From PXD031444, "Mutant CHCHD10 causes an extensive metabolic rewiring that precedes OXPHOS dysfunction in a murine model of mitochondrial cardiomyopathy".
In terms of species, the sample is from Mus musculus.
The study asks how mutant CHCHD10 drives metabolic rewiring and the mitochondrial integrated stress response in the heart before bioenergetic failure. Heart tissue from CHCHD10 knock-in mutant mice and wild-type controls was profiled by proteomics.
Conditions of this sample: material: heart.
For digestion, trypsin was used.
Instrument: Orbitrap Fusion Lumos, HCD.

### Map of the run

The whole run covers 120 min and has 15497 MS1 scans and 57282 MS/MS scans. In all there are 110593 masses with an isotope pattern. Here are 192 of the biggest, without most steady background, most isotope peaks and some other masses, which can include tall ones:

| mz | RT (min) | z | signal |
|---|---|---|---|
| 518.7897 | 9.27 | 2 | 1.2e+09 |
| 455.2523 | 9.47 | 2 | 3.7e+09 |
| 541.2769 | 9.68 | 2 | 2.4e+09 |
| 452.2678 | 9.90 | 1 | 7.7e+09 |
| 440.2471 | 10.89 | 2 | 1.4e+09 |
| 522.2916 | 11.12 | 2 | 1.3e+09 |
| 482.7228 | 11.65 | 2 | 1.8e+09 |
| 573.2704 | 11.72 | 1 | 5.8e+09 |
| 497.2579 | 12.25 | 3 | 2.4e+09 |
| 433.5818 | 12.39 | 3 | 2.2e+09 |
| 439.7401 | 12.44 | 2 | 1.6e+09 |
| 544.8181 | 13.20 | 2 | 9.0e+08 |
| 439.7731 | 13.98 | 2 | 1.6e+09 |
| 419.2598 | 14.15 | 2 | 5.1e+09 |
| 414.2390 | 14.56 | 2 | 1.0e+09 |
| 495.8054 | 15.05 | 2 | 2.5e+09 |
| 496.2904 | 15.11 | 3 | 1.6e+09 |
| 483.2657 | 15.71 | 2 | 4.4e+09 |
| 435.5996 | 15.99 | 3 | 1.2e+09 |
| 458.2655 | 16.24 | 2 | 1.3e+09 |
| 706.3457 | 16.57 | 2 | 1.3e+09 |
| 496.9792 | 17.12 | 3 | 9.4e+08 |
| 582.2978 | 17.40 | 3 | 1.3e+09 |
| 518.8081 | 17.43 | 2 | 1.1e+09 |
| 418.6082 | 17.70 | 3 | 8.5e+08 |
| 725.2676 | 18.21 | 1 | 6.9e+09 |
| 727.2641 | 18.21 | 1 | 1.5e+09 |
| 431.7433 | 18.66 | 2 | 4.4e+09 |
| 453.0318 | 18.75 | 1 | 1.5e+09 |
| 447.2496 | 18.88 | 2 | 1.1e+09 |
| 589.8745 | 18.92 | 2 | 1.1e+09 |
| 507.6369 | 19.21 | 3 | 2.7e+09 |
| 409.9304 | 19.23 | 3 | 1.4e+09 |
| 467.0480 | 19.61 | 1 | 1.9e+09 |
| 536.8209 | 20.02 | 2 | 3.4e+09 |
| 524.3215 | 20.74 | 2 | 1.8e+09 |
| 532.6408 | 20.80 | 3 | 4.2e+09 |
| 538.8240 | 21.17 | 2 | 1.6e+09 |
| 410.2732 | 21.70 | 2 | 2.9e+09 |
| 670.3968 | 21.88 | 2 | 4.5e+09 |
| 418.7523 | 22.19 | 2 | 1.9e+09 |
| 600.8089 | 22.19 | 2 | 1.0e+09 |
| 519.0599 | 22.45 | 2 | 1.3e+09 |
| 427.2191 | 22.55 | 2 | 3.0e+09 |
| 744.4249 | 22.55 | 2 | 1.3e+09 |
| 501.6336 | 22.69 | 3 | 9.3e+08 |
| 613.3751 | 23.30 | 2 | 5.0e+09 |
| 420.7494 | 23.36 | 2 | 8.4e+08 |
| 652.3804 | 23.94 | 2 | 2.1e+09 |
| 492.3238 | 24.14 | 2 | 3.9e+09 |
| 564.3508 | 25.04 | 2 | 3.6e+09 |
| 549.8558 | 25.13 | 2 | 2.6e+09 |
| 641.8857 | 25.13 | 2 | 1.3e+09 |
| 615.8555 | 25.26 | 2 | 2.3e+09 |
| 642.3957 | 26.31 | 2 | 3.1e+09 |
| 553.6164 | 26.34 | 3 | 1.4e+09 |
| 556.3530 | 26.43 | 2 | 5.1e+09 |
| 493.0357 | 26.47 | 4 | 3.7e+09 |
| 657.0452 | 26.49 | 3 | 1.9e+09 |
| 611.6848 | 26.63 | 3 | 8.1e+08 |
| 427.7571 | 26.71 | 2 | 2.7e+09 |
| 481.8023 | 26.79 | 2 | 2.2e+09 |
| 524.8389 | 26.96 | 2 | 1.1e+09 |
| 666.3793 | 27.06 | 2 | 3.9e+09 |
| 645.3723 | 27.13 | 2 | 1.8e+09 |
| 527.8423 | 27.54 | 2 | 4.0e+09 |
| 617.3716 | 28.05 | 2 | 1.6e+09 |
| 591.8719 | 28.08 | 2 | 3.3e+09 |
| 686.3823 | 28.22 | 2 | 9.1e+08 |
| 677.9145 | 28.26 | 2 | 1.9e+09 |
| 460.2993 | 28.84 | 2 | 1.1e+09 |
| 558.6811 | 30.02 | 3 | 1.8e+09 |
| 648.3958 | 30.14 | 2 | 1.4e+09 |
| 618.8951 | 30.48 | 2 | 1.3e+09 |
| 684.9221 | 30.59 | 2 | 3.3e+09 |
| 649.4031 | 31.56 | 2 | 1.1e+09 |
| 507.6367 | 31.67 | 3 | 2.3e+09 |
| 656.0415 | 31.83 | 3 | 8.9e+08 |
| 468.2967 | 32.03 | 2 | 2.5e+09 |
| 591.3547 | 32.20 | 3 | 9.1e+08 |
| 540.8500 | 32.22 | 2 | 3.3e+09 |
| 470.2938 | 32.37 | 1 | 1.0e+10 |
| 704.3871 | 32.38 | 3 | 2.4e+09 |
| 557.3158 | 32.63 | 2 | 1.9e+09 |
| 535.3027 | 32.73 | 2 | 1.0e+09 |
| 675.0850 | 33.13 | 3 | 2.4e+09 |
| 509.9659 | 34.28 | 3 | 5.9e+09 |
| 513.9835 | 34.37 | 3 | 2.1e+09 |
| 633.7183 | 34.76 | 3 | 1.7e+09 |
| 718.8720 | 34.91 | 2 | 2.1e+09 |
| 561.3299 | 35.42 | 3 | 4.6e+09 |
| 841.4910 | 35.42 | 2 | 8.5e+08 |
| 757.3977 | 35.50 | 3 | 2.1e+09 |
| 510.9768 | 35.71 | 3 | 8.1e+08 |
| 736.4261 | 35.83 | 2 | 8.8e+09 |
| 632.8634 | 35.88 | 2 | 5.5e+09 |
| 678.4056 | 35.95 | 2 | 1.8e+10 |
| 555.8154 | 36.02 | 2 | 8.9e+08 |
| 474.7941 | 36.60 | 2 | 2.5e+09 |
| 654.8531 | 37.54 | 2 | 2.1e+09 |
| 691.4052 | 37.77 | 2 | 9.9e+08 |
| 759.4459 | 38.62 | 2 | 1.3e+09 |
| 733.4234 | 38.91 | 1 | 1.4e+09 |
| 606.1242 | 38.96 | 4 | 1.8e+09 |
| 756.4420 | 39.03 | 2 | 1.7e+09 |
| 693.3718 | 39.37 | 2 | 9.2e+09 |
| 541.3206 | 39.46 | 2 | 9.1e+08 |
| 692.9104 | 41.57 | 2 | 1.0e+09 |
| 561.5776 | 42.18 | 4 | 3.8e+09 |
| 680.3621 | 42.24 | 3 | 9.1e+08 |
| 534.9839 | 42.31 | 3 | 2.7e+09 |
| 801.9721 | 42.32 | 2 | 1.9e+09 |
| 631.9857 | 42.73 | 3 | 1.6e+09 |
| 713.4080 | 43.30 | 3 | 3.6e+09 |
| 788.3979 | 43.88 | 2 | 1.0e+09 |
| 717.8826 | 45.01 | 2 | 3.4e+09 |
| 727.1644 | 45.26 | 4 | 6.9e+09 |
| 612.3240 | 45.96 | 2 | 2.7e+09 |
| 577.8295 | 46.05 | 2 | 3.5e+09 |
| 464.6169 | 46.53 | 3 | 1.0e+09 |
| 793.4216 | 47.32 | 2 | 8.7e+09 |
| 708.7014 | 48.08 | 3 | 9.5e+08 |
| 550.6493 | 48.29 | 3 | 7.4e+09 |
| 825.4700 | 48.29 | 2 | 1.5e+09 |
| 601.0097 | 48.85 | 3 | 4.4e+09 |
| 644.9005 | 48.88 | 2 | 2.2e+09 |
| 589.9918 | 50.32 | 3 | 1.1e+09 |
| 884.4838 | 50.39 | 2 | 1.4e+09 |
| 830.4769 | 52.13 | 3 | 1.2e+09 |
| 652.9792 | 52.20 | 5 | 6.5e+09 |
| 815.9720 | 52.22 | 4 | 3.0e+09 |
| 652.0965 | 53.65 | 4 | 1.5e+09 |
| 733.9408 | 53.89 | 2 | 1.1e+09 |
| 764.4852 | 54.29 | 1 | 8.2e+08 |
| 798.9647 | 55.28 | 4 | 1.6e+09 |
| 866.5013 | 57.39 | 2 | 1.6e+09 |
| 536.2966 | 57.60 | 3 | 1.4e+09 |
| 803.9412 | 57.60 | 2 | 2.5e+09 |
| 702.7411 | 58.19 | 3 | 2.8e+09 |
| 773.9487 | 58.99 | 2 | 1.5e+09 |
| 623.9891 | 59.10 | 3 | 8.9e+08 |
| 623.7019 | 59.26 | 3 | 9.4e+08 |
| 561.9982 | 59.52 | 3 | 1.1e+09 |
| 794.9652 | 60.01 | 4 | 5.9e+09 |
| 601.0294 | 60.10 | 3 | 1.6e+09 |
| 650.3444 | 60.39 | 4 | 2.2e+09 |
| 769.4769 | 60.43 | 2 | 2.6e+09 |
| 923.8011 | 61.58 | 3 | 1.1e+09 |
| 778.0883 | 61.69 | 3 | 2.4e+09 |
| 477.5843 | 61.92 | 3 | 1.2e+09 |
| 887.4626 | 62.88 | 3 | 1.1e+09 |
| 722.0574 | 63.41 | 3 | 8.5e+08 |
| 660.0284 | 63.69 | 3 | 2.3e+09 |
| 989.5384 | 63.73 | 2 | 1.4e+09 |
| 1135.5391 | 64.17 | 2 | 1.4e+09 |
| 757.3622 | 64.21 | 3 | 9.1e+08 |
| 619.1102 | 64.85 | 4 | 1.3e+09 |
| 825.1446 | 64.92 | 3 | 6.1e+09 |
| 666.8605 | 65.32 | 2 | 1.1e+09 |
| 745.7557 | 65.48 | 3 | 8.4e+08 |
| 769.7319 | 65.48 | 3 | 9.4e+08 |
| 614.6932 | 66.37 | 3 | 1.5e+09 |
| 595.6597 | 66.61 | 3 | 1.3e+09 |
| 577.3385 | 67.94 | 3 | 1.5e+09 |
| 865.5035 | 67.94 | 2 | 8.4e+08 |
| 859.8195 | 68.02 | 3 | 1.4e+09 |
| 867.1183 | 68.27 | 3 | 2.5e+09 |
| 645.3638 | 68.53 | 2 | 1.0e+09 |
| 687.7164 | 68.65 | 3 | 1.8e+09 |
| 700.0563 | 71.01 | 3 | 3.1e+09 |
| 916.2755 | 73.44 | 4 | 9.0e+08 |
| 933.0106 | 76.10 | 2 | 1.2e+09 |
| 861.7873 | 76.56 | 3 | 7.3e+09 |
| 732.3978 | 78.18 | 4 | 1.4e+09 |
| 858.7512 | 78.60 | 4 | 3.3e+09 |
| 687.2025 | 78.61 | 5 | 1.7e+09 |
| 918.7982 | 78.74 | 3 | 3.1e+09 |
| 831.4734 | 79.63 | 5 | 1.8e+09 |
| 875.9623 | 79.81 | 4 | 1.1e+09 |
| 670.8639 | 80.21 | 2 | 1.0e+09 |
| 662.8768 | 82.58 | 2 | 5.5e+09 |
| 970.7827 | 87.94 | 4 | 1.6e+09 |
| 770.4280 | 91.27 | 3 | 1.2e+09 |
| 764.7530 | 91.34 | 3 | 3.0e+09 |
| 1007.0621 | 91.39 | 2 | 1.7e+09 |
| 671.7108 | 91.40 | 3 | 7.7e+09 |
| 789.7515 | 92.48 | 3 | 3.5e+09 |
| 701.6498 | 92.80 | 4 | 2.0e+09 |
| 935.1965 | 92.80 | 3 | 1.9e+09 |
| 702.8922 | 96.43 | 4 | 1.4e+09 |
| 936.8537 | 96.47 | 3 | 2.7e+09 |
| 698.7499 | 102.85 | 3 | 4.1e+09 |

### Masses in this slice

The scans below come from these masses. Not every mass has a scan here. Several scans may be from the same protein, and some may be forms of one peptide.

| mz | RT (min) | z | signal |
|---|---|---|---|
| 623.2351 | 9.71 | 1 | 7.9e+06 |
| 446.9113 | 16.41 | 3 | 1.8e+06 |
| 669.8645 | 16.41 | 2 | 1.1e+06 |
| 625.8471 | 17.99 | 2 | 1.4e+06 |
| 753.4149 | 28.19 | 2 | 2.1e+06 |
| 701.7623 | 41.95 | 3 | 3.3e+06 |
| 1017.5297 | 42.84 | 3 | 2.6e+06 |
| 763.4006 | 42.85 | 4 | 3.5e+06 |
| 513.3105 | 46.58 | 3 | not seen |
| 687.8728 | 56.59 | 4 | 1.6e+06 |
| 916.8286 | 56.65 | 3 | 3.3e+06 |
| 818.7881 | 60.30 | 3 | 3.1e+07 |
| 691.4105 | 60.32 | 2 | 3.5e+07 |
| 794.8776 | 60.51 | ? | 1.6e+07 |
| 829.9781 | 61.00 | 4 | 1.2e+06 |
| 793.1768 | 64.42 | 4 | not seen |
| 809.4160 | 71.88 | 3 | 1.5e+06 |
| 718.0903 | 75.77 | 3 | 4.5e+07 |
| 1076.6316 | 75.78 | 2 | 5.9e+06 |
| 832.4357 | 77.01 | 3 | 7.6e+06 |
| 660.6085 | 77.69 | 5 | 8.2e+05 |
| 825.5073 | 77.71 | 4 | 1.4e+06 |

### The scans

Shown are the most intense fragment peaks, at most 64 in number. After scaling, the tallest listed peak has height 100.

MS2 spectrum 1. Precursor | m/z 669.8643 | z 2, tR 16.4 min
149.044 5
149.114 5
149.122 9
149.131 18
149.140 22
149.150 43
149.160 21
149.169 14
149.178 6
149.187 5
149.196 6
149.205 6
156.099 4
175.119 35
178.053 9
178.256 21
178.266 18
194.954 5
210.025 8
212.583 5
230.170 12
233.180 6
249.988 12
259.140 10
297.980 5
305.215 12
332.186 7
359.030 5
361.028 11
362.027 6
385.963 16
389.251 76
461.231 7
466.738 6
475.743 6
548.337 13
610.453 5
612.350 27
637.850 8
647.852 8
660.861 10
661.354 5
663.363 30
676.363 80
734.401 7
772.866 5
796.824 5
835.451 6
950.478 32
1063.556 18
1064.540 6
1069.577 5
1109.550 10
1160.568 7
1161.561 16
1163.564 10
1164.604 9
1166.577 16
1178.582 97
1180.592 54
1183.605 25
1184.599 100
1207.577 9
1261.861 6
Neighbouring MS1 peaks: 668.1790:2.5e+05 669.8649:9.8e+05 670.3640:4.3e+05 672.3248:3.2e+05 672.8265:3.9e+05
Peptide matches: {"DK[+304.2071]DATDLTR": "very strong"}
Peak identities:
149.044 5 unknown
149.114 5 unknown
149.122 9 unknown
149.131 18 unknown
149.140 22 unknown
149.150 43 unknown
149.160 21 unknown
149.169 14 unknown
149.178 6 unknown
149.187 5 unknown
149.196 6 unknown
149.205 6 unknown
156.099 4 unknown
175.119 35 y(1)
178.053 9 unknown
178.256 21 unknown
178.266 18 unknown
194.954 5 unknown
210.025 8 unknown
212.583 5 unknown
230.170 12 unknown
233.180 6 unknown
249.988 12 unknown
259.140 10 y(2)-17
297.980 5 unknown
305.215 12 whole tag
332.186 7 unknown
359.030 5 unknown
361.028 11 unknown
362.027 6 unknown
385.963 16 unknown
389.251 76 y(3)
461.231 7 unknown
466.738 6 b(6)-18^2
475.743 6 b(6)^2
548.337 13 b(2)
610.453 5 unknown
612.350 27 y(8)^2
637.850 8 unknown
647.852 8 unknown
660.861 10 prec-18^2
661.354 5 prec-17^2
663.363 30 b(3)
676.363 80 y(6)
734.401 7 b(4)
772.866 5 unknown
796.824 5 unknown
835.451 6 b(5)
950.478 32 b(6)
1063.556 18 b(7)
1064.540 6 unknown
1069.577 5 unknown
1109.550 10 unknown
1160.568 7 unknown
1161.561 16 unknown
1163.564 10 unknown
1164.604 9 b(8)
1166.577 16 unknown
1178.582 97 unknown
1180.592 54 unknown
1183.605 25 unknown
1184.599 100 unknown
1207.577 9 unknown
1261.861 6 unknown

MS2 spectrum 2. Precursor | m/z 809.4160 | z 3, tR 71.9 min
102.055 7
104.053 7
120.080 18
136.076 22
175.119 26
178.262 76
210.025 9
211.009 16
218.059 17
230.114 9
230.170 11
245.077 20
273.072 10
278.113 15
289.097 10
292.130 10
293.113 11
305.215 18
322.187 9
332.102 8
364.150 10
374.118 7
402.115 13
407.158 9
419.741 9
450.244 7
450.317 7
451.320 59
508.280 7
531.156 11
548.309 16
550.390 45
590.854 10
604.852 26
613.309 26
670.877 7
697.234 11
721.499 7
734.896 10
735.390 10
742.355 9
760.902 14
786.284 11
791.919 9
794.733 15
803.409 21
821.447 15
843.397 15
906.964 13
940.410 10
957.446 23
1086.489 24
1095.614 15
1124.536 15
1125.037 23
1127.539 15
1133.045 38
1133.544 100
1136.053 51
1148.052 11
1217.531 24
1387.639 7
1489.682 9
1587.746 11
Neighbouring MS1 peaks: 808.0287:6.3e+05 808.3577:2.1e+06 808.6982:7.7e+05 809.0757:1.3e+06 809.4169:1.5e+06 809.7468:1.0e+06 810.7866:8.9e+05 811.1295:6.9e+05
Peptide matches: {"[+304.2071]-TRFEVTGLMENTEYQFR at M+1": "very strong"}
Peak identities:
102.055 7 immonium E
104.053 7 immonium M
120.080 18 immonium F
136.076 22 immonium Y
175.119 26 y(1)
178.262 76 unknown
210.025 9 unknown
211.009 16 unknown
218.059 17 unknown
230.114 9 unknown
230.170 11 unknown
245.077 20 unknown
273.072 10 unknown
278.113 15 unknown
289.097 10 unknown
292.130 10 unknown
293.113 11 unknown
305.215 18 whole tag
322.187 9 y(2)
332.102 8 unknown
364.150 10 unknown
374.118 7 unknown
402.115 13 unknown
407.158 9 unknown
419.741 9 b(4)^2
450.244 7 y(3)
450.317 7 unknown
451.320 59 unknown
508.280 7 unknown
531.156 11 unknown
548.309 16 b(7)^2
550.390 45 unknown
590.854 10 unknown
604.852 26 b(8)^2
613.309 26 y(4)
670.877 7 unknown
697.234 11 unknown
721.499 7 unknown
734.896 10 b(10)^2
735.390 10 unknown
742.355 9 y(5)
760.902 14 unknown
786.284 11 unknown
791.919 9 b(11)^2
794.733 15 unknown
803.409 21 prec-17^3
821.447 15 b(4)-17
843.397 15 y(6)
906.964 13 b(13)^2
940.410 10 y(7)-17
957.446 23 y(7)
1086.489 24 y(8)
1095.614 15 b(7)
1124.536 15 unknown
1125.037 23 unknown
1127.539 15 unknown
1133.045 38 unknown
1133.544 100 unknown
1136.053 51 unknown
1148.052 11 unknown
1217.531 24 y(9)
1387.639 7 y(11)
1489.682 9 unknown
1587.746 11 y(13)

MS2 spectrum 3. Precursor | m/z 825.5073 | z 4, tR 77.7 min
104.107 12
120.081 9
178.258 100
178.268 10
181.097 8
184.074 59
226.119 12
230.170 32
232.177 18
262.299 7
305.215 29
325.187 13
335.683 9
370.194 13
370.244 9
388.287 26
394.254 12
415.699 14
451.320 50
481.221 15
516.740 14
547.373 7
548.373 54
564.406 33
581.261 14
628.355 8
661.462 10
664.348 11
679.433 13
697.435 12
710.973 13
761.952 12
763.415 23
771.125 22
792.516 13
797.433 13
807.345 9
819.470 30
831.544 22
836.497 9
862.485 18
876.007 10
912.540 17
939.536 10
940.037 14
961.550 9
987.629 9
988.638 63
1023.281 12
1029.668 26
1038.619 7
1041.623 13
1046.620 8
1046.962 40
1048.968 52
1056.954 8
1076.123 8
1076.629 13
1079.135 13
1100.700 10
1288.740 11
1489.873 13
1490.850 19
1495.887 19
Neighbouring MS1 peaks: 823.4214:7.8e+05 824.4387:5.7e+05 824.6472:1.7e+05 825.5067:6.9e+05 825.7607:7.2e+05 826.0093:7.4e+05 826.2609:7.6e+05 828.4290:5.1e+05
Peptide matches: {"[+304.2071]-TEEVVVK[+304.2071]EDLQK[+304.2071]PVLDLK[+304.2071]": "very strong"}
Peak identities:
104.107 12 unknown
120.081 9 unknown
178.258 100 unknown
178.268 10 unknown
181.097 8 unknown
184.074 59 unknown
226.119 12 unknown
230.170 32 unknown
232.177 18 unknown
262.299 7 unknown
305.215 29 whole tag
325.187 13 unknown
335.683 9 unknown
370.194 13 unknown
370.244 9 unknown
388.287 26 unknown
394.254 12 unknown
415.699 14 unknown
451.320 50 y(1)
481.221 15 unknown
516.740 14 unknown
547.373 7 y(2)-17
548.373 54 unknown
564.406 33 y(2)
581.261 14 unknown
628.355 8 unknown
661.462 10 unknown
664.348 11 b(3)
679.433 13 y(3)
697.435 12 b(7)^2
710.973 13 y(7)^2
761.952 12 b(8)^2
763.415 23 b(4)
771.125 22 b(12)^3
792.516 13 y(4)
797.433 13 unknown
807.345 9 unknown
819.470 30 b(9)^2
831.544 22 y(9)^2
836.497 9 b(14)^3
862.485 18 b(5)
876.007 10 b(10)^2
912.540 17 b(16)^3
939.536 10 unknown
940.037 14 b(11)^2
961.550 9 b(6)
987.629 9 unknown
988.638 63 y(6)
1023.281 12 unknown
1029.668 26 unknown
1038.619 7 unknown
1041.623 13 unknown
1046.620 8 unknown
1046.962 40 unknown
1048.968 52 unknown
1056.954 8 unknown
1076.123 8 unknown
1076.629 13 unknown
1079.135 13 unknown
1100.700 10 unknown
1288.740 11 unknown
1489.873 13 unknown
1490.850 19 unknown
1495.887 19 unknown

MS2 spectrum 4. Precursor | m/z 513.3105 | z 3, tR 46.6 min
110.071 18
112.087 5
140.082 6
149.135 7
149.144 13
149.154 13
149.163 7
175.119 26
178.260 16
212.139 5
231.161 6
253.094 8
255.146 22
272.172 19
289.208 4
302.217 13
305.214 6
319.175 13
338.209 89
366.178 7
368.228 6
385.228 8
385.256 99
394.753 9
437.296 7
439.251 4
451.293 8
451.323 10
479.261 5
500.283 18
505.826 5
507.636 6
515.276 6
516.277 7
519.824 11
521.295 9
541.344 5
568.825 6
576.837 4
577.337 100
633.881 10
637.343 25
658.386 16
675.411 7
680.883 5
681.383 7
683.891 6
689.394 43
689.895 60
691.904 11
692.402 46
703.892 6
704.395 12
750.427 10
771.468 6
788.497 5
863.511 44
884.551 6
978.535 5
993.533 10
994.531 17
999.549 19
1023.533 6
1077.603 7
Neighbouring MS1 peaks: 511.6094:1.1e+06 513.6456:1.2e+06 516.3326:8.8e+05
Peptide matches: {"[+304.2071]-RVDLIHDLPR": "very strong"}
Peak identities:
110.071 18 immonium H
112.087 5 immonium R-17
140.082 6 unknown
149.135 7 unknown
149.144 13 unknown
149.154 13 unknown
149.163 7 unknown
175.119 26 y(1)
178.260 16 unknown
212.139 5 unknown
231.161 6 b(1)^2
253.094 8 internal HD
255.146 22 y(2)-17
272.172 19 y(2)
289.208 4 unknown
302.217 13 unknown
305.214 6 whole tag
319.175 13 y(5)^2
338.209 89 b(3)^2
366.178 7 internal IHD
368.228 6 y(3)-17
385.228 8 unknown
385.256 99 y(3)
394.753 9 b(4)^2
437.296 7 unknown
439.251 4 unknown
451.293 8 b(5)^2
451.323 10 unknown
479.261 5 internal DLIH
500.283 18 y(4)
505.826 5 unknown
507.636 6 prec-17^3
515.276 6 unknown
516.277 7 unknown
519.824 11 b(6)^2
521.295 9 unknown
541.344 5 unknown
568.825 6 b(7)-17^2
576.837 4 unknown
577.337 100 b(7)^2
633.881 10 b(8)^2
637.343 25 y(5)
658.386 16 b(3)-17
675.411 7 b(3)
680.883 5 unknown
681.383 7 unknown
683.891 6 unknown
689.394 43 unknown
689.895 60 unknown
691.904 11 unknown
692.402 46 unknown
703.892 6 unknown
704.395 12 unknown
750.427 10 y(6)
771.468 6 b(4)-17
788.497 5 b(4)
863.511 44 y(7)
884.551 6 b(5)-17
978.535 5 y(8)
993.533 10 unknown
994.531 17 unknown
999.549 19 unknown
1023.533 6 unknown
1077.603 7 y(9)

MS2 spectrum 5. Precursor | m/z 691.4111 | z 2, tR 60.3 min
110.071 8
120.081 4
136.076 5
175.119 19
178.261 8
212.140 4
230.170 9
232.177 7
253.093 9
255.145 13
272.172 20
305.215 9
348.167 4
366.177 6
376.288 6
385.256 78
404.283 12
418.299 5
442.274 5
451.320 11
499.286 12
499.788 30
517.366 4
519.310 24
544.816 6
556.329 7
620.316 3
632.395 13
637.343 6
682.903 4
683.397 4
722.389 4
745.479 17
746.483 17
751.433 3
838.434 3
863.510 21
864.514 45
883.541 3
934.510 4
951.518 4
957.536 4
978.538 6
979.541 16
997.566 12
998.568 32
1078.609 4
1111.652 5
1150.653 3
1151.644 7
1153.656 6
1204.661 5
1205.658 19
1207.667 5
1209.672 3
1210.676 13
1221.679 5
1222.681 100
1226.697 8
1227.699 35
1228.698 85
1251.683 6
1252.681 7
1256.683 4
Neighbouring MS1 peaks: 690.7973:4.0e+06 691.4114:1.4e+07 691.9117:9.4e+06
Relative to scan 4, the neutral mass is about 156.10 Da lighter. The peaks in common include that scan's y(1), y(2), y(3), y(5), y(7) and y(8). Shifted by that mass, divided by the ion's charge: that scan's b(3) to 519.310 (b(2) here), b(4) to 632.395 (b(3) here), b(7)^2 to 499.286 (b(6)^2 here).
Peptide matches: {"[+304.2071]-VDLIHDLPR": "very strong"}
Peak identities:
110.071 8 immonium H
120.081 4 unknown
136.076 5 unknown
175.119 19 y(1)
178.261 8 unknown
212.140 4 unknown
230.170 9 unknown
232.177 7 unknown
253.093 9 unknown
255.145 13 y(2)-17
272.172 20 y(2)
305.215 9 whole tag
348.167 4 unknown
366.177 6 internal IHD
376.288 6 a(1)
385.256 78 y(3)
404.283 12 b(1)
418.299 5 unknown
442.274 5 unknown
451.320 11 unknown
499.286 12 b(6)^2
499.788 30 unknown
517.366 4 unknown
519.310 24 b(2)
544.816 6 unknown
556.329 7 unknown
620.316 3 y(5)-17
632.395 13 b(3)
637.343 6 y(5)
682.903 4 prec-17^2
683.397 4 unknown
722.389 4 unknown
745.479 17 b(4)
746.483 17 unknown
751.433 3 unknown
838.434 3 unknown
863.510 21 y(7)
864.514 45 unknown
883.541 3 unknown
934.510 4 unknown
951.518 4 unknown
957.536 4 unknown
978.538 6 y(8)
979.541 16 unknown
997.566 12 b(6)
998.568 32 unknown
1078.609 4 unknown
1111.652 5 unknown
1150.653 3 unknown
1151.644 7 unknown
1153.656 6 unknown
1204.661 5 unknown
1205.658 19 unknown
1207.667 5 unknown
1209.672 3 unknown
1210.676 13 unknown
1221.679 5 unknown
1222.681 100 unknown
1226.697 8 unknown
1227.699 35 unknown
1228.698 85 unknown
1251.683 6 unknown
1252.681 7 unknown
1256.683 4 unknown

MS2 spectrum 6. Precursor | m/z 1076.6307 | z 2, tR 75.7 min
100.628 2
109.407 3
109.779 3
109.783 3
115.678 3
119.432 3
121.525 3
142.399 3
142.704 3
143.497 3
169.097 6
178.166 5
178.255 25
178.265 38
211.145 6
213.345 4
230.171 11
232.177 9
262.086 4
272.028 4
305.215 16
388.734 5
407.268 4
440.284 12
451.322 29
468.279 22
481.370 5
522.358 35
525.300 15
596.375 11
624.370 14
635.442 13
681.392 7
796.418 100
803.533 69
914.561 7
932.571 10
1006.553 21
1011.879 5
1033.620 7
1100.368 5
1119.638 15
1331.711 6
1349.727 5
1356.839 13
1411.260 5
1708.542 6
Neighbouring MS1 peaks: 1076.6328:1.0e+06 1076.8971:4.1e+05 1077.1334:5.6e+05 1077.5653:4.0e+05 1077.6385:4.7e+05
Peptide matches: {"[+304.2071]-YGVGDPILTEPAIAK[+304.2071]": "very strong"}
Peak identities:
100.628 2 unknown
109.407 3 unknown
109.779 3 unknown
109.783 3 unknown
115.678 3 unknown
119.432 3 unknown
121.525 3 unknown
142.399 3 unknown
142.704 3 unknown
143.497 3 unknown
169.097 6 internal PA
178.166 5 unknown
178.255 25 unknown
178.265 38 unknown
211.145 6 internal PI
213.345 4 unknown
230.171 11 unknown
232.177 9 unknown
262.086 4 unknown
272.028 4 unknown
305.215 16 whole tag
388.734 5 unknown
407.268 4 unknown
440.284 12 a(1)
451.322 29 y(1)
468.279 22 b(1)
481.370 5 unknown
522.358 35 y(2)
525.300 15 b(2)
596.375 11 a(3)
624.370 14 b(3)
635.442 13 y(3)
681.392 7 b(4)
796.418 100 b(5)
803.533 69 y(5)
914.561 7 y(6)-18
932.571 10 y(6)
1006.553 21 b(7)
1011.879 5 unknown
1033.620 7 y(7)
1100.368 5 unknown
1119.638 15 b(8)
1331.711 6 b(10)-18
1349.727 5 b(10)
1356.839 13 y(10)
1411.260 5 unknown
1708.542 6 unknown

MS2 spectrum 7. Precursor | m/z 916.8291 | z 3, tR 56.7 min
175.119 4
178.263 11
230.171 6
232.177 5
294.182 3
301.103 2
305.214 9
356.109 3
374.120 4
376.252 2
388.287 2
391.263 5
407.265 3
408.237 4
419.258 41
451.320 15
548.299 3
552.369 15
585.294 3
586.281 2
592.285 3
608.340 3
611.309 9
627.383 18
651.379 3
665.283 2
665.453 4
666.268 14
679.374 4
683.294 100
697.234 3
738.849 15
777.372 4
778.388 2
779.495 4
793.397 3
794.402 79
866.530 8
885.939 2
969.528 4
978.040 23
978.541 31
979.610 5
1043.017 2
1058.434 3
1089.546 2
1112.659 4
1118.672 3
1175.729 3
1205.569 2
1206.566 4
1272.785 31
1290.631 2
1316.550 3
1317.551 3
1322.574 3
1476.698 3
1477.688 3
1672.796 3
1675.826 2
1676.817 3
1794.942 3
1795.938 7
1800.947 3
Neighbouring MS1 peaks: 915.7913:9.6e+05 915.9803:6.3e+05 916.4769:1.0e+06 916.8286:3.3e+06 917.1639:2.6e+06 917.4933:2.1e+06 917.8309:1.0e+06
Peptide matches: {"[+304.2071]-NPYDPPGRC[+57.0215]DPPVISNITK[+304.2071]": "very strong"}
Peak identities:
175.119 4 unknown
178.263 11 unknown
230.171 6 unknown
232.177 5 unknown
294.182 3 internal PPV
301.103 2 unknown
305.214 9 whole tag
356.109 3 unknown
374.120 4 unknown
376.252 2 unknown
388.287 2 unknown
391.263 5 a(1)
407.265 3 internal PPVI
408.237 4 internal PPGR
419.258 41 b(1)
451.320 15 y(1)
548.299 3 unknown
552.369 15 y(2)
585.294 3 unknown
586.281 2 unknown
592.285 3 unknown
608.340 3 internal PPVISN
611.309 9 unknown
627.383 18 unknown
651.379 3 a(3)
665.283 2 unknown
665.453 4 y(3)
666.268 14 unknown
679.374 4 b(3)
683.294 100 internal PPGRC[+57.0215]D
697.234 3 unknown
738.849 15 b(10)^2
777.372 4 b(4)-17
778.388 2 unknown
779.495 4 y(4)
793.397 3 unknown
794.402 79 b(4)
866.530 8 y(5)
885.939 2 unknown
969.528 4 y(15)-17^2
978.040 23 y(15)^2
978.541 31 y(15)^2 M+1
979.610 5 y(6)
1043.017 2 unknown
1058.434 3 unknown
1089.546 2 unknown
1112.659 4 unknown
1118.672 3 unknown
1175.729 3 y(8)
1205.569 2 unknown
1206.566 4 unknown
1272.785 31 y(9)
1290.631 2 unknown
1316.550 3 unknown
1317.551 3 unknown
1322.574 3 unknown
1476.698 3 b(10)
1477.688 3 unknown
1672.796 3 unknown
1675.826 2 unknown
1676.817 3 unknown
1794.942 3 unknown
1795.938 7 unknown
1800.947 3 unknown

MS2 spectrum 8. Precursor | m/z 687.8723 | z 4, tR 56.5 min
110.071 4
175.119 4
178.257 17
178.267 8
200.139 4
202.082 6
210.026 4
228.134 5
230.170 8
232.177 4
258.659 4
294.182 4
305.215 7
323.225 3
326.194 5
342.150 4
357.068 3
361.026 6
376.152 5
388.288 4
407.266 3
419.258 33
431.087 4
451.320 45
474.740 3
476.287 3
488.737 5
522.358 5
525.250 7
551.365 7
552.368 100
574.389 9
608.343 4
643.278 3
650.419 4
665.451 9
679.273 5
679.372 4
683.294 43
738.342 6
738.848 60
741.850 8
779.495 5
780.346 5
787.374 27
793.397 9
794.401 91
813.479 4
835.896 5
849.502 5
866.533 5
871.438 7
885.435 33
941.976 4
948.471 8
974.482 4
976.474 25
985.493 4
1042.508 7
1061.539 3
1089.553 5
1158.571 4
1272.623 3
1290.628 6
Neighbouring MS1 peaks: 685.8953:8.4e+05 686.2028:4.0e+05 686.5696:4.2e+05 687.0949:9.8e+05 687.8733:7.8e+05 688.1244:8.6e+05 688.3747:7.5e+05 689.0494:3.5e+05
Same neutral mass as scan 7, in a different charge state and at about the same time. Shared peaks include scan 7's b(3), b(4), b(10)^2, y(1), y(2), y(3), y(4) and y(5).
Peptide matches: {"[+304.2071]-NPYDPPGRC[+57.0215]DPPVISNITK[+304.2071]": "very strong"}
Peak identities:
110.071 4 unknown
175.119 4 unknown
178.257 17 unknown
178.267 8 unknown
200.139 4 internal NI-28
202.082 6 internal SN
210.026 4 unknown
228.134 5 internal NI
230.170 8 unknown
232.177 4 unknown
258.659 4 unknown
294.182 4 internal PPV
305.215 7 whole tag
323.225 3 unknown
326.194 5 unknown
342.150 4 unknown
357.068 3 unknown
361.026 6 unknown
376.152 5 internal PYD
388.288 4 unknown
407.266 3 internal PPVI
419.258 33 b(1)
431.087 4 unknown
451.320 45 y(1)
474.740 3 unknown
476.287 3 unknown
488.737 5 unknown
522.358 5 unknown
525.250 7 unknown
551.365 7 unknown
552.368 100 y(2)
574.389 9 unknown
608.343 4 internal PPVISN
643.278 3 unknown
650.419 4 unknown
665.451 9 y(3)
679.273 5 unknown
679.372 4 b(3)
683.294 43 internal PPGRC[+57.0215]D
738.342 6 unknown
738.848 60 b(10)^2
741.850 8 unknown
779.495 5 y(4)
780.346 5 unknown
787.374 27 b(11)^2
793.397 9 unknown
794.401 91 b(4)
813.479 4 unknown
835.896 5 b(12)^2
849.502 5 y(5)-17
866.533 5 y(5)
871.438 7 unknown
885.435 33 b(13)^2
941.976 4 b(14)^2
948.471 8 unknown
974.482 4 unknown
976.474 25 unknown
985.493 4 b(15)^2
1042.508 7 b(16)^2
1061.539 3 unknown
1089.553 5 unknown
1158.571 4 unknown
1272.623 3 unknown
1290.628 6 unknown

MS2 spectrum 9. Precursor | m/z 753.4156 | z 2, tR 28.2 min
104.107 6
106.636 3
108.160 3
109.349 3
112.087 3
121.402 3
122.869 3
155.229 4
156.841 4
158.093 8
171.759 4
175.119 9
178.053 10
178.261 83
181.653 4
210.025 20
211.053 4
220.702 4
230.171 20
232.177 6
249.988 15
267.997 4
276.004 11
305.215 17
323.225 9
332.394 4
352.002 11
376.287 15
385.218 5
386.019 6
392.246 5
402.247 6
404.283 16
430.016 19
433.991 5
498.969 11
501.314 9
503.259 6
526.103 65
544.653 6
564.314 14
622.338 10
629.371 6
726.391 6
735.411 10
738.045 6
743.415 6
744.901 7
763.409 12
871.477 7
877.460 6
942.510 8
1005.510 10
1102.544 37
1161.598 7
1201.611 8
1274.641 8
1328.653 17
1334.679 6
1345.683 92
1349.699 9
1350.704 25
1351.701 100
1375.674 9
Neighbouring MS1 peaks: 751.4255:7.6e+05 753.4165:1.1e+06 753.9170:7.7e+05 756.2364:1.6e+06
Peptide matches: {"[+304.2071]-VC[+57.0215]AQNQVGIGR": "very strong"}
Peak identities:
104.107 6 unknown
106.636 3 unknown
108.160 3 unknown
109.349 3 unknown
112.087 3 immonium R-17
121.402 3 unknown
122.869 3 unknown
155.229 4 unknown
156.841 4 unknown
158.093 8 y(1)-17
171.759 4 unknown
175.119 9 y(1)
178.053 10 unknown
178.261 83 unknown
181.653 4 unknown
210.025 20 unknown
211.053 4 unknown
220.702 4 unknown
230.171 20 unknown
232.177 6 unknown
249.988 15 unknown
267.997 4 unknown
276.004 11 unknown
305.215 17 whole tag
323.225 9 unknown
332.394 4 unknown
352.002 11 unknown
376.287 15 a(1)
385.218 5 y(4)-17
386.019 6 unknown
392.246 5 unknown
402.247 6 y(4)
404.283 16 b(1)
430.016 19 unknown
433.991 5 unknown
498.969 11 unknown
501.314 9 y(5)
503.259 6 unknown
526.103 65 unknown
544.653 6 unknown
564.314 14 b(2)
622.338 10 unknown
629.371 6 y(6)
726.391 6 y(7)-17
735.411 10 a(4)
738.045 6 unknown
743.415 6 y(7)
744.901 7 prec-17^2
763.409 12 b(4)
871.477 7 y(8)
877.460 6 b(5)
942.510 8 y(9)
1005.510 10 b(6)
1102.544 37 y(10)
1161.598 7 b(8)
1201.611 8 unknown
1274.641 8 unknown
1328.653 17 unknown
1334.679 6 unknown
1345.683 92 unknown
1349.699 9 unknown
1350.704 25 unknown
1351.701 100 unknown
1375.674 9 unknown

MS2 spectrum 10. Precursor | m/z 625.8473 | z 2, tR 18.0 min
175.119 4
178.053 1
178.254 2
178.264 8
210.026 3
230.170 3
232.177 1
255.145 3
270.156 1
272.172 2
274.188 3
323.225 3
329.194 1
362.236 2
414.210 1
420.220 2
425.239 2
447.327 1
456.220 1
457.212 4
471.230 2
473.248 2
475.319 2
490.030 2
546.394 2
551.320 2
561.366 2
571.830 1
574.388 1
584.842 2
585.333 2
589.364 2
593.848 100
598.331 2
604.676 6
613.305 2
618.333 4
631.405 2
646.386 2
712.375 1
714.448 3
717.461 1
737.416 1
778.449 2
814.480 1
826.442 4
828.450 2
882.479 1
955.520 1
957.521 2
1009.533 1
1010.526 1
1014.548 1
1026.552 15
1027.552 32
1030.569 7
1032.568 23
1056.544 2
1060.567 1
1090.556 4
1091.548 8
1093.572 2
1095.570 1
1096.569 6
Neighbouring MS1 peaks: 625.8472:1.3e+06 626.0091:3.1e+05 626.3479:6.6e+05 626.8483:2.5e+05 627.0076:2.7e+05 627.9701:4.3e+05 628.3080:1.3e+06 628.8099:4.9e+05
Peptide matches: {"[+304.2071]-NAVGVSM[+15.9949]PR": "strong"}
Peak identities:
175.119 4 y(1)
178.053 1 unknown
178.254 2 unknown
178.264 8 unknown
210.026 3 unknown
230.170 3 unknown
232.177 1 unknown
255.145 3 y(2)-17
270.156 1 unknown
272.172 2 y(2)
274.188 3 unknown
323.225 3 unknown
329.194 1 unknown
362.236 2 unknown
414.210 1 unknown
420.220 2 unknown
425.239 2 unknown
447.327 1 unknown
456.220 1 unknown
457.212 4 unknown
471.230 2 unknown
473.248 2 unknown
475.319 2 unknown
490.030 2 unknown
546.394 2 unknown
551.320 2 unknown
561.366 2 a(3)
571.830 1 unknown
574.388 1 unknown
584.842 2 unknown
585.333 2 unknown
589.364 2 b(3)
593.848 100 prec-64^2
598.331 2 y(6)-64
604.676 6 unknown
613.305 2 unknown
618.333 4 unknown
631.405 2 unknown
646.386 2 b(4)
712.375 1 unknown
714.448 3 unknown
717.461 1 unknown
737.416 1 unknown
778.449 2 unknown
814.480 1 b(6)-18
826.442 4 unknown
828.450 2 unknown
882.479 1 unknown
955.520 1 unknown
957.521 2 unknown
1009.533 1 unknown
1010.526 1 unknown
1014.548 1 unknown
1026.552 15 unknown
1027.552 32 unknown
1030.569 7 unknown
1032.568 23 unknown
1056.544 2 unknown
1060.567 1 unknown
1090.556 4 unknown
1091.548 8 unknown
1093.572 2 unknown
1095.570 1 unknown
1096.569 6 unknown

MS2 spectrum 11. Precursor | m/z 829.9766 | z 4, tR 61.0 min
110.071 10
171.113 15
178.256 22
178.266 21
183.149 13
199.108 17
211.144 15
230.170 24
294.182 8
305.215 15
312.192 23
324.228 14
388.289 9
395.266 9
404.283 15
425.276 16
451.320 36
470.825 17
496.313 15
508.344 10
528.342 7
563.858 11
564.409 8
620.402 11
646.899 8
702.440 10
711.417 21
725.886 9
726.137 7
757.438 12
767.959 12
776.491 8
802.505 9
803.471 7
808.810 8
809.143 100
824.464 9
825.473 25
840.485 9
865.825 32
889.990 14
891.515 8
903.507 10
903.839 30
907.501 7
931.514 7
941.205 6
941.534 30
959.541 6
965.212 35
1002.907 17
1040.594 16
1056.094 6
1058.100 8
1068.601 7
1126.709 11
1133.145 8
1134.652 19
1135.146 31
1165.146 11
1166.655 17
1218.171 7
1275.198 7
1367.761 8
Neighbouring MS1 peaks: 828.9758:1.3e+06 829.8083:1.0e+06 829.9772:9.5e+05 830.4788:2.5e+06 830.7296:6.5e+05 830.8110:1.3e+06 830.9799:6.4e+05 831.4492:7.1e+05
Peptide matches: {"TPILAINPIDRPGEPENLHIADK[+304.2071]GK[+304.2071]": "very strong"}
Peak identities:
110.071 10 immonium H
171.113 15 a(2)
178.256 22 unknown
178.266 21 unknown
183.149 13 unknown
199.108 17 b(2)
211.144 15 unknown
230.170 24 unknown
294.182 8 b(3)-18
305.215 15 whole tag
312.192 23 b(3)
324.228 14 internal PIL
388.289 9 unknown
395.266 9 internal PILA
404.283 15 unknown
425.276 16 b(4)
451.320 36 y(1)
470.825 17 y(3)^2
496.313 15 b(5)
508.344 10 y(2)
528.342 7 y(4)^2
563.858 11 y(5)^2
564.409 8 unknown
620.402 11 y(6)^2
646.899 8 unknown
702.440 10 unknown
711.417 21 unknown
725.886 9 unknown
726.137 7 unknown
757.438 12 unknown
767.959 12 unknown
776.491 8 unknown
802.505 9 unknown
803.471 7 b(8)-17
808.810 8 unknown
809.143 100 unknown
824.464 9 unknown
825.473 25 prec-18^4
840.485 9 unknown
865.825 32 unknown
889.990 14 unknown
891.515 8 unknown
903.507 10 y(19)^3
903.839 30 y(19)^3 M+1
907.501 7 unknown
931.514 7 unknown
941.205 6 y(20)^3
941.534 30 unknown
959.541 6 unknown
965.212 35 unknown
1002.907 17 unknown
1040.594 16 unknown
1056.094 6 unknown
1058.100 8 unknown
1068.601 7 unknown
1126.709 11 y(5)
1133.145 8 unknown
1134.652 19 unknown
1135.146 31 y(15)^2
1165.146 11 unknown
1166.655 17 unknown
1218.171 7 unknown
1275.198 7 unknown
1367.761 8 unknown

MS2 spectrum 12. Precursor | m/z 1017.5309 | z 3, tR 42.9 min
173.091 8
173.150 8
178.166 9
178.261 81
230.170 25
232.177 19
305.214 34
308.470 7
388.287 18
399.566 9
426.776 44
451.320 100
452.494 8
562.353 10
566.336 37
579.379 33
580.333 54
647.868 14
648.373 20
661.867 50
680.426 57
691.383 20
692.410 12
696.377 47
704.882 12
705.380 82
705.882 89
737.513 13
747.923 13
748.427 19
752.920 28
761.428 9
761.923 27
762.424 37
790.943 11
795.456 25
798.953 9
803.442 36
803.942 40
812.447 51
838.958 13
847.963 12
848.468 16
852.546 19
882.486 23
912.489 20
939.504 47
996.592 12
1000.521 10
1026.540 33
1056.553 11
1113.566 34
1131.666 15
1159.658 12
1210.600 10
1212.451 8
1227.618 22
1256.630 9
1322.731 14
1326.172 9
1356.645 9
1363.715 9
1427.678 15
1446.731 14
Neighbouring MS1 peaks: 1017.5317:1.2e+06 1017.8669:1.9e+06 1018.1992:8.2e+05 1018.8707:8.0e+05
Peptide matches: {"[+304.2071]-K[+304.2071]DSGYYSLTAENSSGSDTQK[+304.2071]": "very strong"}
Peak identities:
173.091 8 internal TA
173.150 8 unknown
178.166 9 unknown
178.261 81 unknown
230.170 25 unknown
232.177 19 unknown
305.214 34 whole tag
308.470 7 unknown
388.287 18 unknown
399.566 9 unknown
426.776 44 b(2)^2
451.320 100 y(1)
452.494 8 unknown
562.353 10 y(2)-17
566.336 37 unknown
579.379 33 y(2)
580.333 54 b(5)^2
647.868 14 unknown
648.373 20 unknown
661.867 50 b(6)^2
680.426 57 y(3)
691.383 20 unknown
692.410 12 unknown
696.377 47 b(7)-18^2
704.882 12 unknown
705.380 82 b(7)^2
705.882 89 b(7)^2 M+1
737.513 13 b(1)
747.923 13 unknown
748.427 19 unknown
752.920 28 b(8)-18^2
761.428 9 unknown
761.923 27 b(8)^2
762.424 37 b(8)^2 M+1
790.943 11 unknown
795.456 25 y(4)
798.953 9 unknown
803.442 36 b(9)-18^2
803.942 40 b(9)-17^2
812.447 51 b(9)^2
838.958 13 b(10)-18^2
847.963 12 b(10)^2
848.468 16 b(10)^2 M+1
852.546 19 b(2)
882.486 23 y(5)
912.489 20 b(11)^2
939.504 47 y(6)
996.592 12 b(4)
1000.521 10 unknown
1026.540 33 y(7)
1056.553 11 b(14)^2
1113.566 34 y(8)
1131.666 15 a(5)
1159.658 12 b(5)
1210.600 10 y(9)-17
1212.451 8 unknown
1227.618 22 y(9)
1256.630 9 unknown
1322.731 14 b(6)
1326.172 9 unknown
1356.645 9 y(10)
1363.715 9 unknown
1427.678 15 y(11)
1446.731 14 unknown

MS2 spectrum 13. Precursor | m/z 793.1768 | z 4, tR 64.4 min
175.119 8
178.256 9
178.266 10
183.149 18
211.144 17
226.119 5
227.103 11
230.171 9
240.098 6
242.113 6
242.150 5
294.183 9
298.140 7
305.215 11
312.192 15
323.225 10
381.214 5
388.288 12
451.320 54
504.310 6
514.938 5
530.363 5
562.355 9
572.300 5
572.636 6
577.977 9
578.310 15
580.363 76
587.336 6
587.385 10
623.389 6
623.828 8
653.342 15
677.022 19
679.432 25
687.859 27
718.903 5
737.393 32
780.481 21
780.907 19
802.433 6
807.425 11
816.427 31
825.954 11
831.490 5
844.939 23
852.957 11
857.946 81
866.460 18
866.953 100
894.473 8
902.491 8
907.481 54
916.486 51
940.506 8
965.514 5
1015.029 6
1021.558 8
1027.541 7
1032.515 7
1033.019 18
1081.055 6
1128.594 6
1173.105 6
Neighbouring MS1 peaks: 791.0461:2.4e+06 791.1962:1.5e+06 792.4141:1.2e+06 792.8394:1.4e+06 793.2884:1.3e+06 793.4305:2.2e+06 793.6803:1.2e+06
Peptide matches: {"[+304.2071]-ETSRPNWAQVSATVPITSC[+57.0215]TVEK[+304.2071]": "very strong"}
Peak identities:
175.119 8 unknown
178.256 9 unknown
178.266 10 unknown
183.149 18 internal PI-28
211.144 17 internal PI
226.119 5 unknown
227.103 11 unknown
230.171 9 unknown
240.098 6 unknown
242.113 6 unknown
242.150 5 unknown
294.183 9 internal PIT-18
298.140 7 unknown
305.215 11 whole tag
312.192 15 internal PIT
323.225 10 unknown
381.214 5 b(4)-17^2
388.288 12 unknown
451.320 54 y(1)
504.310 6 unknown
514.938 5 unknown
530.363 5 unknown
562.355 9 y(2)-18
572.300 5 unknown
572.636 6 unknown
577.977 9 unknown
578.310 15 unknown
580.363 76 y(2)
587.336 6 unknown
587.385 10 unknown
623.389 6 unknown
623.828 8 b(8)^2
653.342 15 unknown
677.022 19 unknown
679.432 25 y(3)
687.859 27 b(9)^2
718.903 5 unknown
737.393 32 b(10)^2
780.481 21 y(4)
780.907 19 b(11)^2
802.433 6 unknown
807.425 11 b(12)-18^2
816.427 31 b(12)^2
825.954 11 unknown
831.490 5 unknown
844.939 23 unknown
852.957 11 unknown
857.946 81 b(13)-18^2
866.460 18 unknown
866.953 100 b(13)^2
894.473 8 unknown
902.491 8 unknown
907.481 54 b(14)-18^2
916.486 51 b(14)^2
940.506 8 y(5)
965.514 5 unknown
1015.029 6 unknown
1021.558 8 b(16)^2
1027.541 7 y(6)
1032.515 7 unknown
1033.019 18 unknown
1081.055 6 unknown
1128.594 6 y(7)
1173.105 6 unknown

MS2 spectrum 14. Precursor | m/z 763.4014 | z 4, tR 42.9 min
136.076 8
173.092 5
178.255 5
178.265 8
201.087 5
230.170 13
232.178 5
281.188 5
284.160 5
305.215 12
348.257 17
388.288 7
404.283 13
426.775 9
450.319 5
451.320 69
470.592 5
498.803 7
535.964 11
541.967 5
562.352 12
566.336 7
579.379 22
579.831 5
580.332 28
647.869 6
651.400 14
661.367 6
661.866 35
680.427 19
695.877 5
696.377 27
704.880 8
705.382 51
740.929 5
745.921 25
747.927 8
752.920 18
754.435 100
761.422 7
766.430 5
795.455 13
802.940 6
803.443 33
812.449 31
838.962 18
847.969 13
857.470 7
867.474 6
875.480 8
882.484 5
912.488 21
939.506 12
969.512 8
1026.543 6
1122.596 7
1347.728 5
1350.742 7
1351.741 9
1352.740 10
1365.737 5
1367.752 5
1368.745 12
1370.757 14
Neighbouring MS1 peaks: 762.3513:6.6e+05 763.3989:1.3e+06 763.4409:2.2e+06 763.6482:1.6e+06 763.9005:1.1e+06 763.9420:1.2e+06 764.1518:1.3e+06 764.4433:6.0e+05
Same neutral mass as scan 12, in a different charge state and at about the same time. Shared peaks include that scan's b(11)^2, y(1), y(2), y(3), y(4), y(5), y(6) and y(7).
Peptide matches: {"[+304.2071]-K[+304.2071]DSGYYSLTAENSSGSDTQK[+304.2071]": "very strong"}
Peak identities:
136.076 8 immonium Y
173.092 5 internal TA
178.255 5 unknown
178.265 8 unknown
201.087 5 internal AE
230.170 13 unknown
232.178 5 unknown
281.188 5 unknown
284.160 5 unknown
305.215 12 whole tag
348.257 17 unknown
388.288 7 unknown
404.283 13 unknown
426.775 9 b(2)^2
450.319 5 unknown
451.320 69 y(1)
470.592 5 unknown
498.803 7 b(4)^2
535.964 11 unknown
541.967 5 unknown
562.352 12 y(2)-17
566.336 7 unknown
579.379 22 y(2)
579.831 5 unknown
580.332 28 b(5)^2
647.869 6 unknown
651.400 14 unknown
661.367 6 unknown
661.866 35 b(6)^2
680.427 19 y(3)
695.877 5 unknown
696.377 27 b(7)-18^2
704.880 8 unknown
705.382 51 b(7)^2
740.929 5 unknown
745.921 25 unknown
747.927 8 unknown
752.920 18 b(8)-18^2
754.435 100 unknown
761.422 7 unknown
766.430 5 unknown
795.455 13 y(4)
802.940 6 unknown
803.443 33 b(9)-18^2
812.449 31 b(9)^2
838.962 18 b(10)-18^2
847.969 13 b(10)^2
857.470 7 unknown
867.474 6 unknown
875.480 8 unknown
882.484 5 y(5)
912.488 21 b(11)^2
939.506 12 y(6)
969.512 8 b(12)^2
1026.543 6 y(7)
1122.596 7 unknown
1347.728 5 unknown
1350.742 7 unknown
1351.741 9 unknown
1352.740 10 unknown
1365.737 5 unknown
1367.752 5 unknown
1368.745 12 unknown
1370.757 14 unknown

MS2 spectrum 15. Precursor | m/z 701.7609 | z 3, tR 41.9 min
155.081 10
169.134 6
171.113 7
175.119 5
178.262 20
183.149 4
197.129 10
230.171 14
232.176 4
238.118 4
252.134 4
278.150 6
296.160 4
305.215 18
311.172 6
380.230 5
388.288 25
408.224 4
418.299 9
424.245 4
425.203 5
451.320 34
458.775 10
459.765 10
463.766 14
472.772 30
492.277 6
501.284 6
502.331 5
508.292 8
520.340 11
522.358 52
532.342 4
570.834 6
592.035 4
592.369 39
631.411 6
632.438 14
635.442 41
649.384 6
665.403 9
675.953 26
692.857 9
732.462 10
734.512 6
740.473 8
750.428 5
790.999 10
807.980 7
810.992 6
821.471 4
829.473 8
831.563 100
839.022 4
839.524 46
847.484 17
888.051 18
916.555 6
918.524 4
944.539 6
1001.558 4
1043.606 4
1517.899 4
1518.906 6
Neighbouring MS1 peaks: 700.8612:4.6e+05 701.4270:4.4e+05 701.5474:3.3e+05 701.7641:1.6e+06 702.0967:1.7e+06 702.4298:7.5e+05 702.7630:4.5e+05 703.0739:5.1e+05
Peptide matches: {"IGTGPPTESK[+304.2071]PVIAK[+304.2071]": "very strong"}
Peak identities:
155.081 10 internal GP
169.134 6 internal PV-28
171.113 7 b(2)
175.119 5 unknown
178.262 20 unknown
183.149 4 unknown
197.129 10 internal PV
230.171 14 unknown
232.176 4 unknown
238.118 4 unknown
252.134 4 internal GPP
278.150 6 internal PPT-18
296.160 4 internal PPT
305.215 18 whole tag
311.172 6 b(4)-18
380.230 5 unknown
388.288 25 unknown
408.224 4 b(5)-18
418.299 9 unknown
424.245 4 unknown
425.203 5 internal PPTE
451.320 34 y(1)
458.775 10 unknown
459.765 10 unknown
463.766 14 unknown
472.772 30 unknown
492.277 6 unknown
501.284 6 unknown
502.331 5 internal SK[+304.2071]-18
508.292 8 unknown
520.340 11 internal SK[+304.2071]
522.358 52 y(2)
532.342 4 unknown
570.834 6 unknown
592.035 4 unknown
592.369 39 unknown
631.411 6 unknown
632.438 14 y(6)^2
635.442 41 y(3)
649.384 6 internal ESK[+304.2071]
665.403 9 unknown
675.953 26 y(7)^2
692.857 9 unknown
732.462 10 unknown
734.512 6 y(4)
740.473 8 y(8)^2
750.428 5 internal TESK[+304.2071]
790.999 10 y(9)^2
807.980 7 unknown
810.992 6 unknown
821.471 4 unknown
829.473 8 unknown
831.563 100 y(5)
839.022 4 unknown
839.524 46 y(10)^2
847.484 17 internal PTESK[+304.2071]
888.051 18 y(11)^2
916.555 6 y(12)^2
918.524 4 unknown
944.539 6 internal PPTESK[+304.2071]
1001.558 4 unknown
1043.606 4 unknown
1517.899 4 unknown
1518.906 6 unknown

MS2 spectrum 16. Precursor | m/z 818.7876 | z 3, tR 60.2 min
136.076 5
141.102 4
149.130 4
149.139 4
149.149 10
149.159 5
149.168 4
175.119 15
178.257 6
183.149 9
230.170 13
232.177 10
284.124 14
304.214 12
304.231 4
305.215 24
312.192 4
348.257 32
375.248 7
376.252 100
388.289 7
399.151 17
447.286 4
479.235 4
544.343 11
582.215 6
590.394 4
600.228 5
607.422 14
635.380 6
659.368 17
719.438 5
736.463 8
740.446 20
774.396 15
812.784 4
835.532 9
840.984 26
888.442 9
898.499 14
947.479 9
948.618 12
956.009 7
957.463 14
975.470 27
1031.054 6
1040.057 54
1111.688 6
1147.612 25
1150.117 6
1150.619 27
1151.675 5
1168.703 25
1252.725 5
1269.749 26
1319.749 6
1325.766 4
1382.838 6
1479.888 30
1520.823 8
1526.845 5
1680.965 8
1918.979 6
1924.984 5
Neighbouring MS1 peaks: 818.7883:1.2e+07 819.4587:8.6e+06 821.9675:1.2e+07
Peptide matches: {"[+304.2071]-APADDGGSPITGYLVEK[+304.2071]R": "very strong"}
Peak identities:
136.076 5 immonium Y
141.102 4 unknown
149.130 4 unknown
149.139 4 unknown
149.149 10 unknown
149.159 5 unknown
149.168 4 unknown
175.119 15 y(1)
178.257 6 unknown
183.149 9 unknown
230.170 13 unknown
232.177 10 unknown
284.124 14 internal PAD
304.214 12 y(2)^2
304.231 4 unknown
305.215 24 whole tag
312.192 4 internal PIT
348.257 32 a(1)
375.248 7 unknown
376.252 100 b(1)
388.289 7 unknown
399.151 17 internal PADD
447.286 4 unknown
479.235 4 unknown
544.343 11 b(3)
582.215 6 unknown
590.394 4 y(2)-17
600.228 5 unknown
607.422 14 y(2)
635.380 6 y(8)^2
659.368 17 b(4)
719.438 5 y(3)-17
736.463 8 y(3)
740.446 20 y(10)^2
774.396 15 b(5)
812.784 4 prec-18^3
835.532 9 y(4)
840.984 26 y(13)^2
888.442 9 b(7)
898.499 14 y(14)^2
947.479 9 a(8)
948.618 12 y(5)
956.009 7 y(15)^2
957.463 14 b(8)-18
975.470 27 b(8)
1031.054 6 y(17)-18^2
1040.057 54 y(17)^2
1111.688 6 y(6)
1147.612 25 unknown
1150.117 6 unknown
1150.619 27 unknown
1151.675 5 y(7)-17
1168.703 25 y(7)
1252.725 5 y(8)-17
1269.749 26 y(8)
1319.749 6 unknown
1325.766 4 unknown
1382.838 6 y(9)
1479.888 30 y(10)
1520.823 8 unknown
1526.845 5 unknown
1680.965 8 y(13)
1918.979 6 unknown
1924.984 5 unknown

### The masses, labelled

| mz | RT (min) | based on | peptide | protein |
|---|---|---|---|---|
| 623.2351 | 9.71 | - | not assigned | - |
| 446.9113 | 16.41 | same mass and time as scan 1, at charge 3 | DK[+304.2071]DATDLTR | Ttn |
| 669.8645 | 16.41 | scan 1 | DK[+304.2071]DATDLTR | Ttn |
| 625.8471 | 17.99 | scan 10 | [+304.2071]-NAVGVSM[+15.9949]PR | Ttn |
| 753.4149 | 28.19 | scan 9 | [+304.2071]-VC[+57.0215]AQNQVGIGR | Ttn |
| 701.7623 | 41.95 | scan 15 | IGTGPPTESK[+304.2071]PVIAK[+304.2071] | Ttn |
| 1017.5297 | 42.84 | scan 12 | [+304.2071]-K[+304.2071]DSGYYSLTAENSSGSDTQK[+304.2071] | Ttn |
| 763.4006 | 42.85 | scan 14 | [+304.2071]-K[+304.2071]DSGYYSLTAENSSGSDTQK[+304.2071] | Ttn |
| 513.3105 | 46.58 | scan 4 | [+304.2071]-RVDLIHDLPR | Ttn |
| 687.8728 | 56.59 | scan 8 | [+304.2071]-NPYDPPGRC[+57.0215]DPPVISNITK[+304.2071] | Ttn |
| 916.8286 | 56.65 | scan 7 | [+304.2071]-NPYDPPGRC[+57.0215]DPPVISNITK[+304.2071] | Ttn |
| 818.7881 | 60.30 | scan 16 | [+304.2071]-APADDGGSPITGYLVEK[+304.2071]R | Ttn |
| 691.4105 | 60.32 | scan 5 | [+304.2071]-VDLIHDLPR | Ttn |
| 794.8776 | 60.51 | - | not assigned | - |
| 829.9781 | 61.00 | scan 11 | TPILAINPIDRPGEPENLHIADK[+304.2071]GK[+304.2071] | Ttn |
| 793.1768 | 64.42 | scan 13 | [+304.2071]-ETSRPNWAQVSATVPITSC[+57.0215]TVEK[+304.2071] | Ttn |
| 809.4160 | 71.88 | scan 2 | [+304.2071]-TRFEVTGLMENTEYQFR at M+1 | Ttn |
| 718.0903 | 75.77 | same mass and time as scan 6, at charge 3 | [+304.2071]-YGVGDPILTEPAIAK[+304.2071] | Ttn |
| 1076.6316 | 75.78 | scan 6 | [+304.2071]-YGVGDPILTEPAIAK[+304.2071] | Ttn |
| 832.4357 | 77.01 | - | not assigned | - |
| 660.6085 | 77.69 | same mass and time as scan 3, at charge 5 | [+304.2071]-TEEVVVK[+304.2071]EDLQK[+304.2071]PVLDLK[+304.2071] | Ttn |
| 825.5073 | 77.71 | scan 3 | [+304.2071]-TEEVVVK[+304.2071]EDLQK[+304.2071]PVLDLK[+304.2071] | Ttn |

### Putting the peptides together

- Scans 1, 2, 3, 4, 5, 6, 7, 8, 9, 10, 11, 12, 13, 14, 15 and 16: 14 peptides of Titin (Ttn, A2ASS6). These scans cover residues 19743-19752, 19879-19903, 19978-19995, 20027-20035, 20165-20179, 20366-20376, 20666-20674, 20753-20772, 21218-21240, 21257-21290, 21299-21316 and 21436-21452 of its 35213 residues.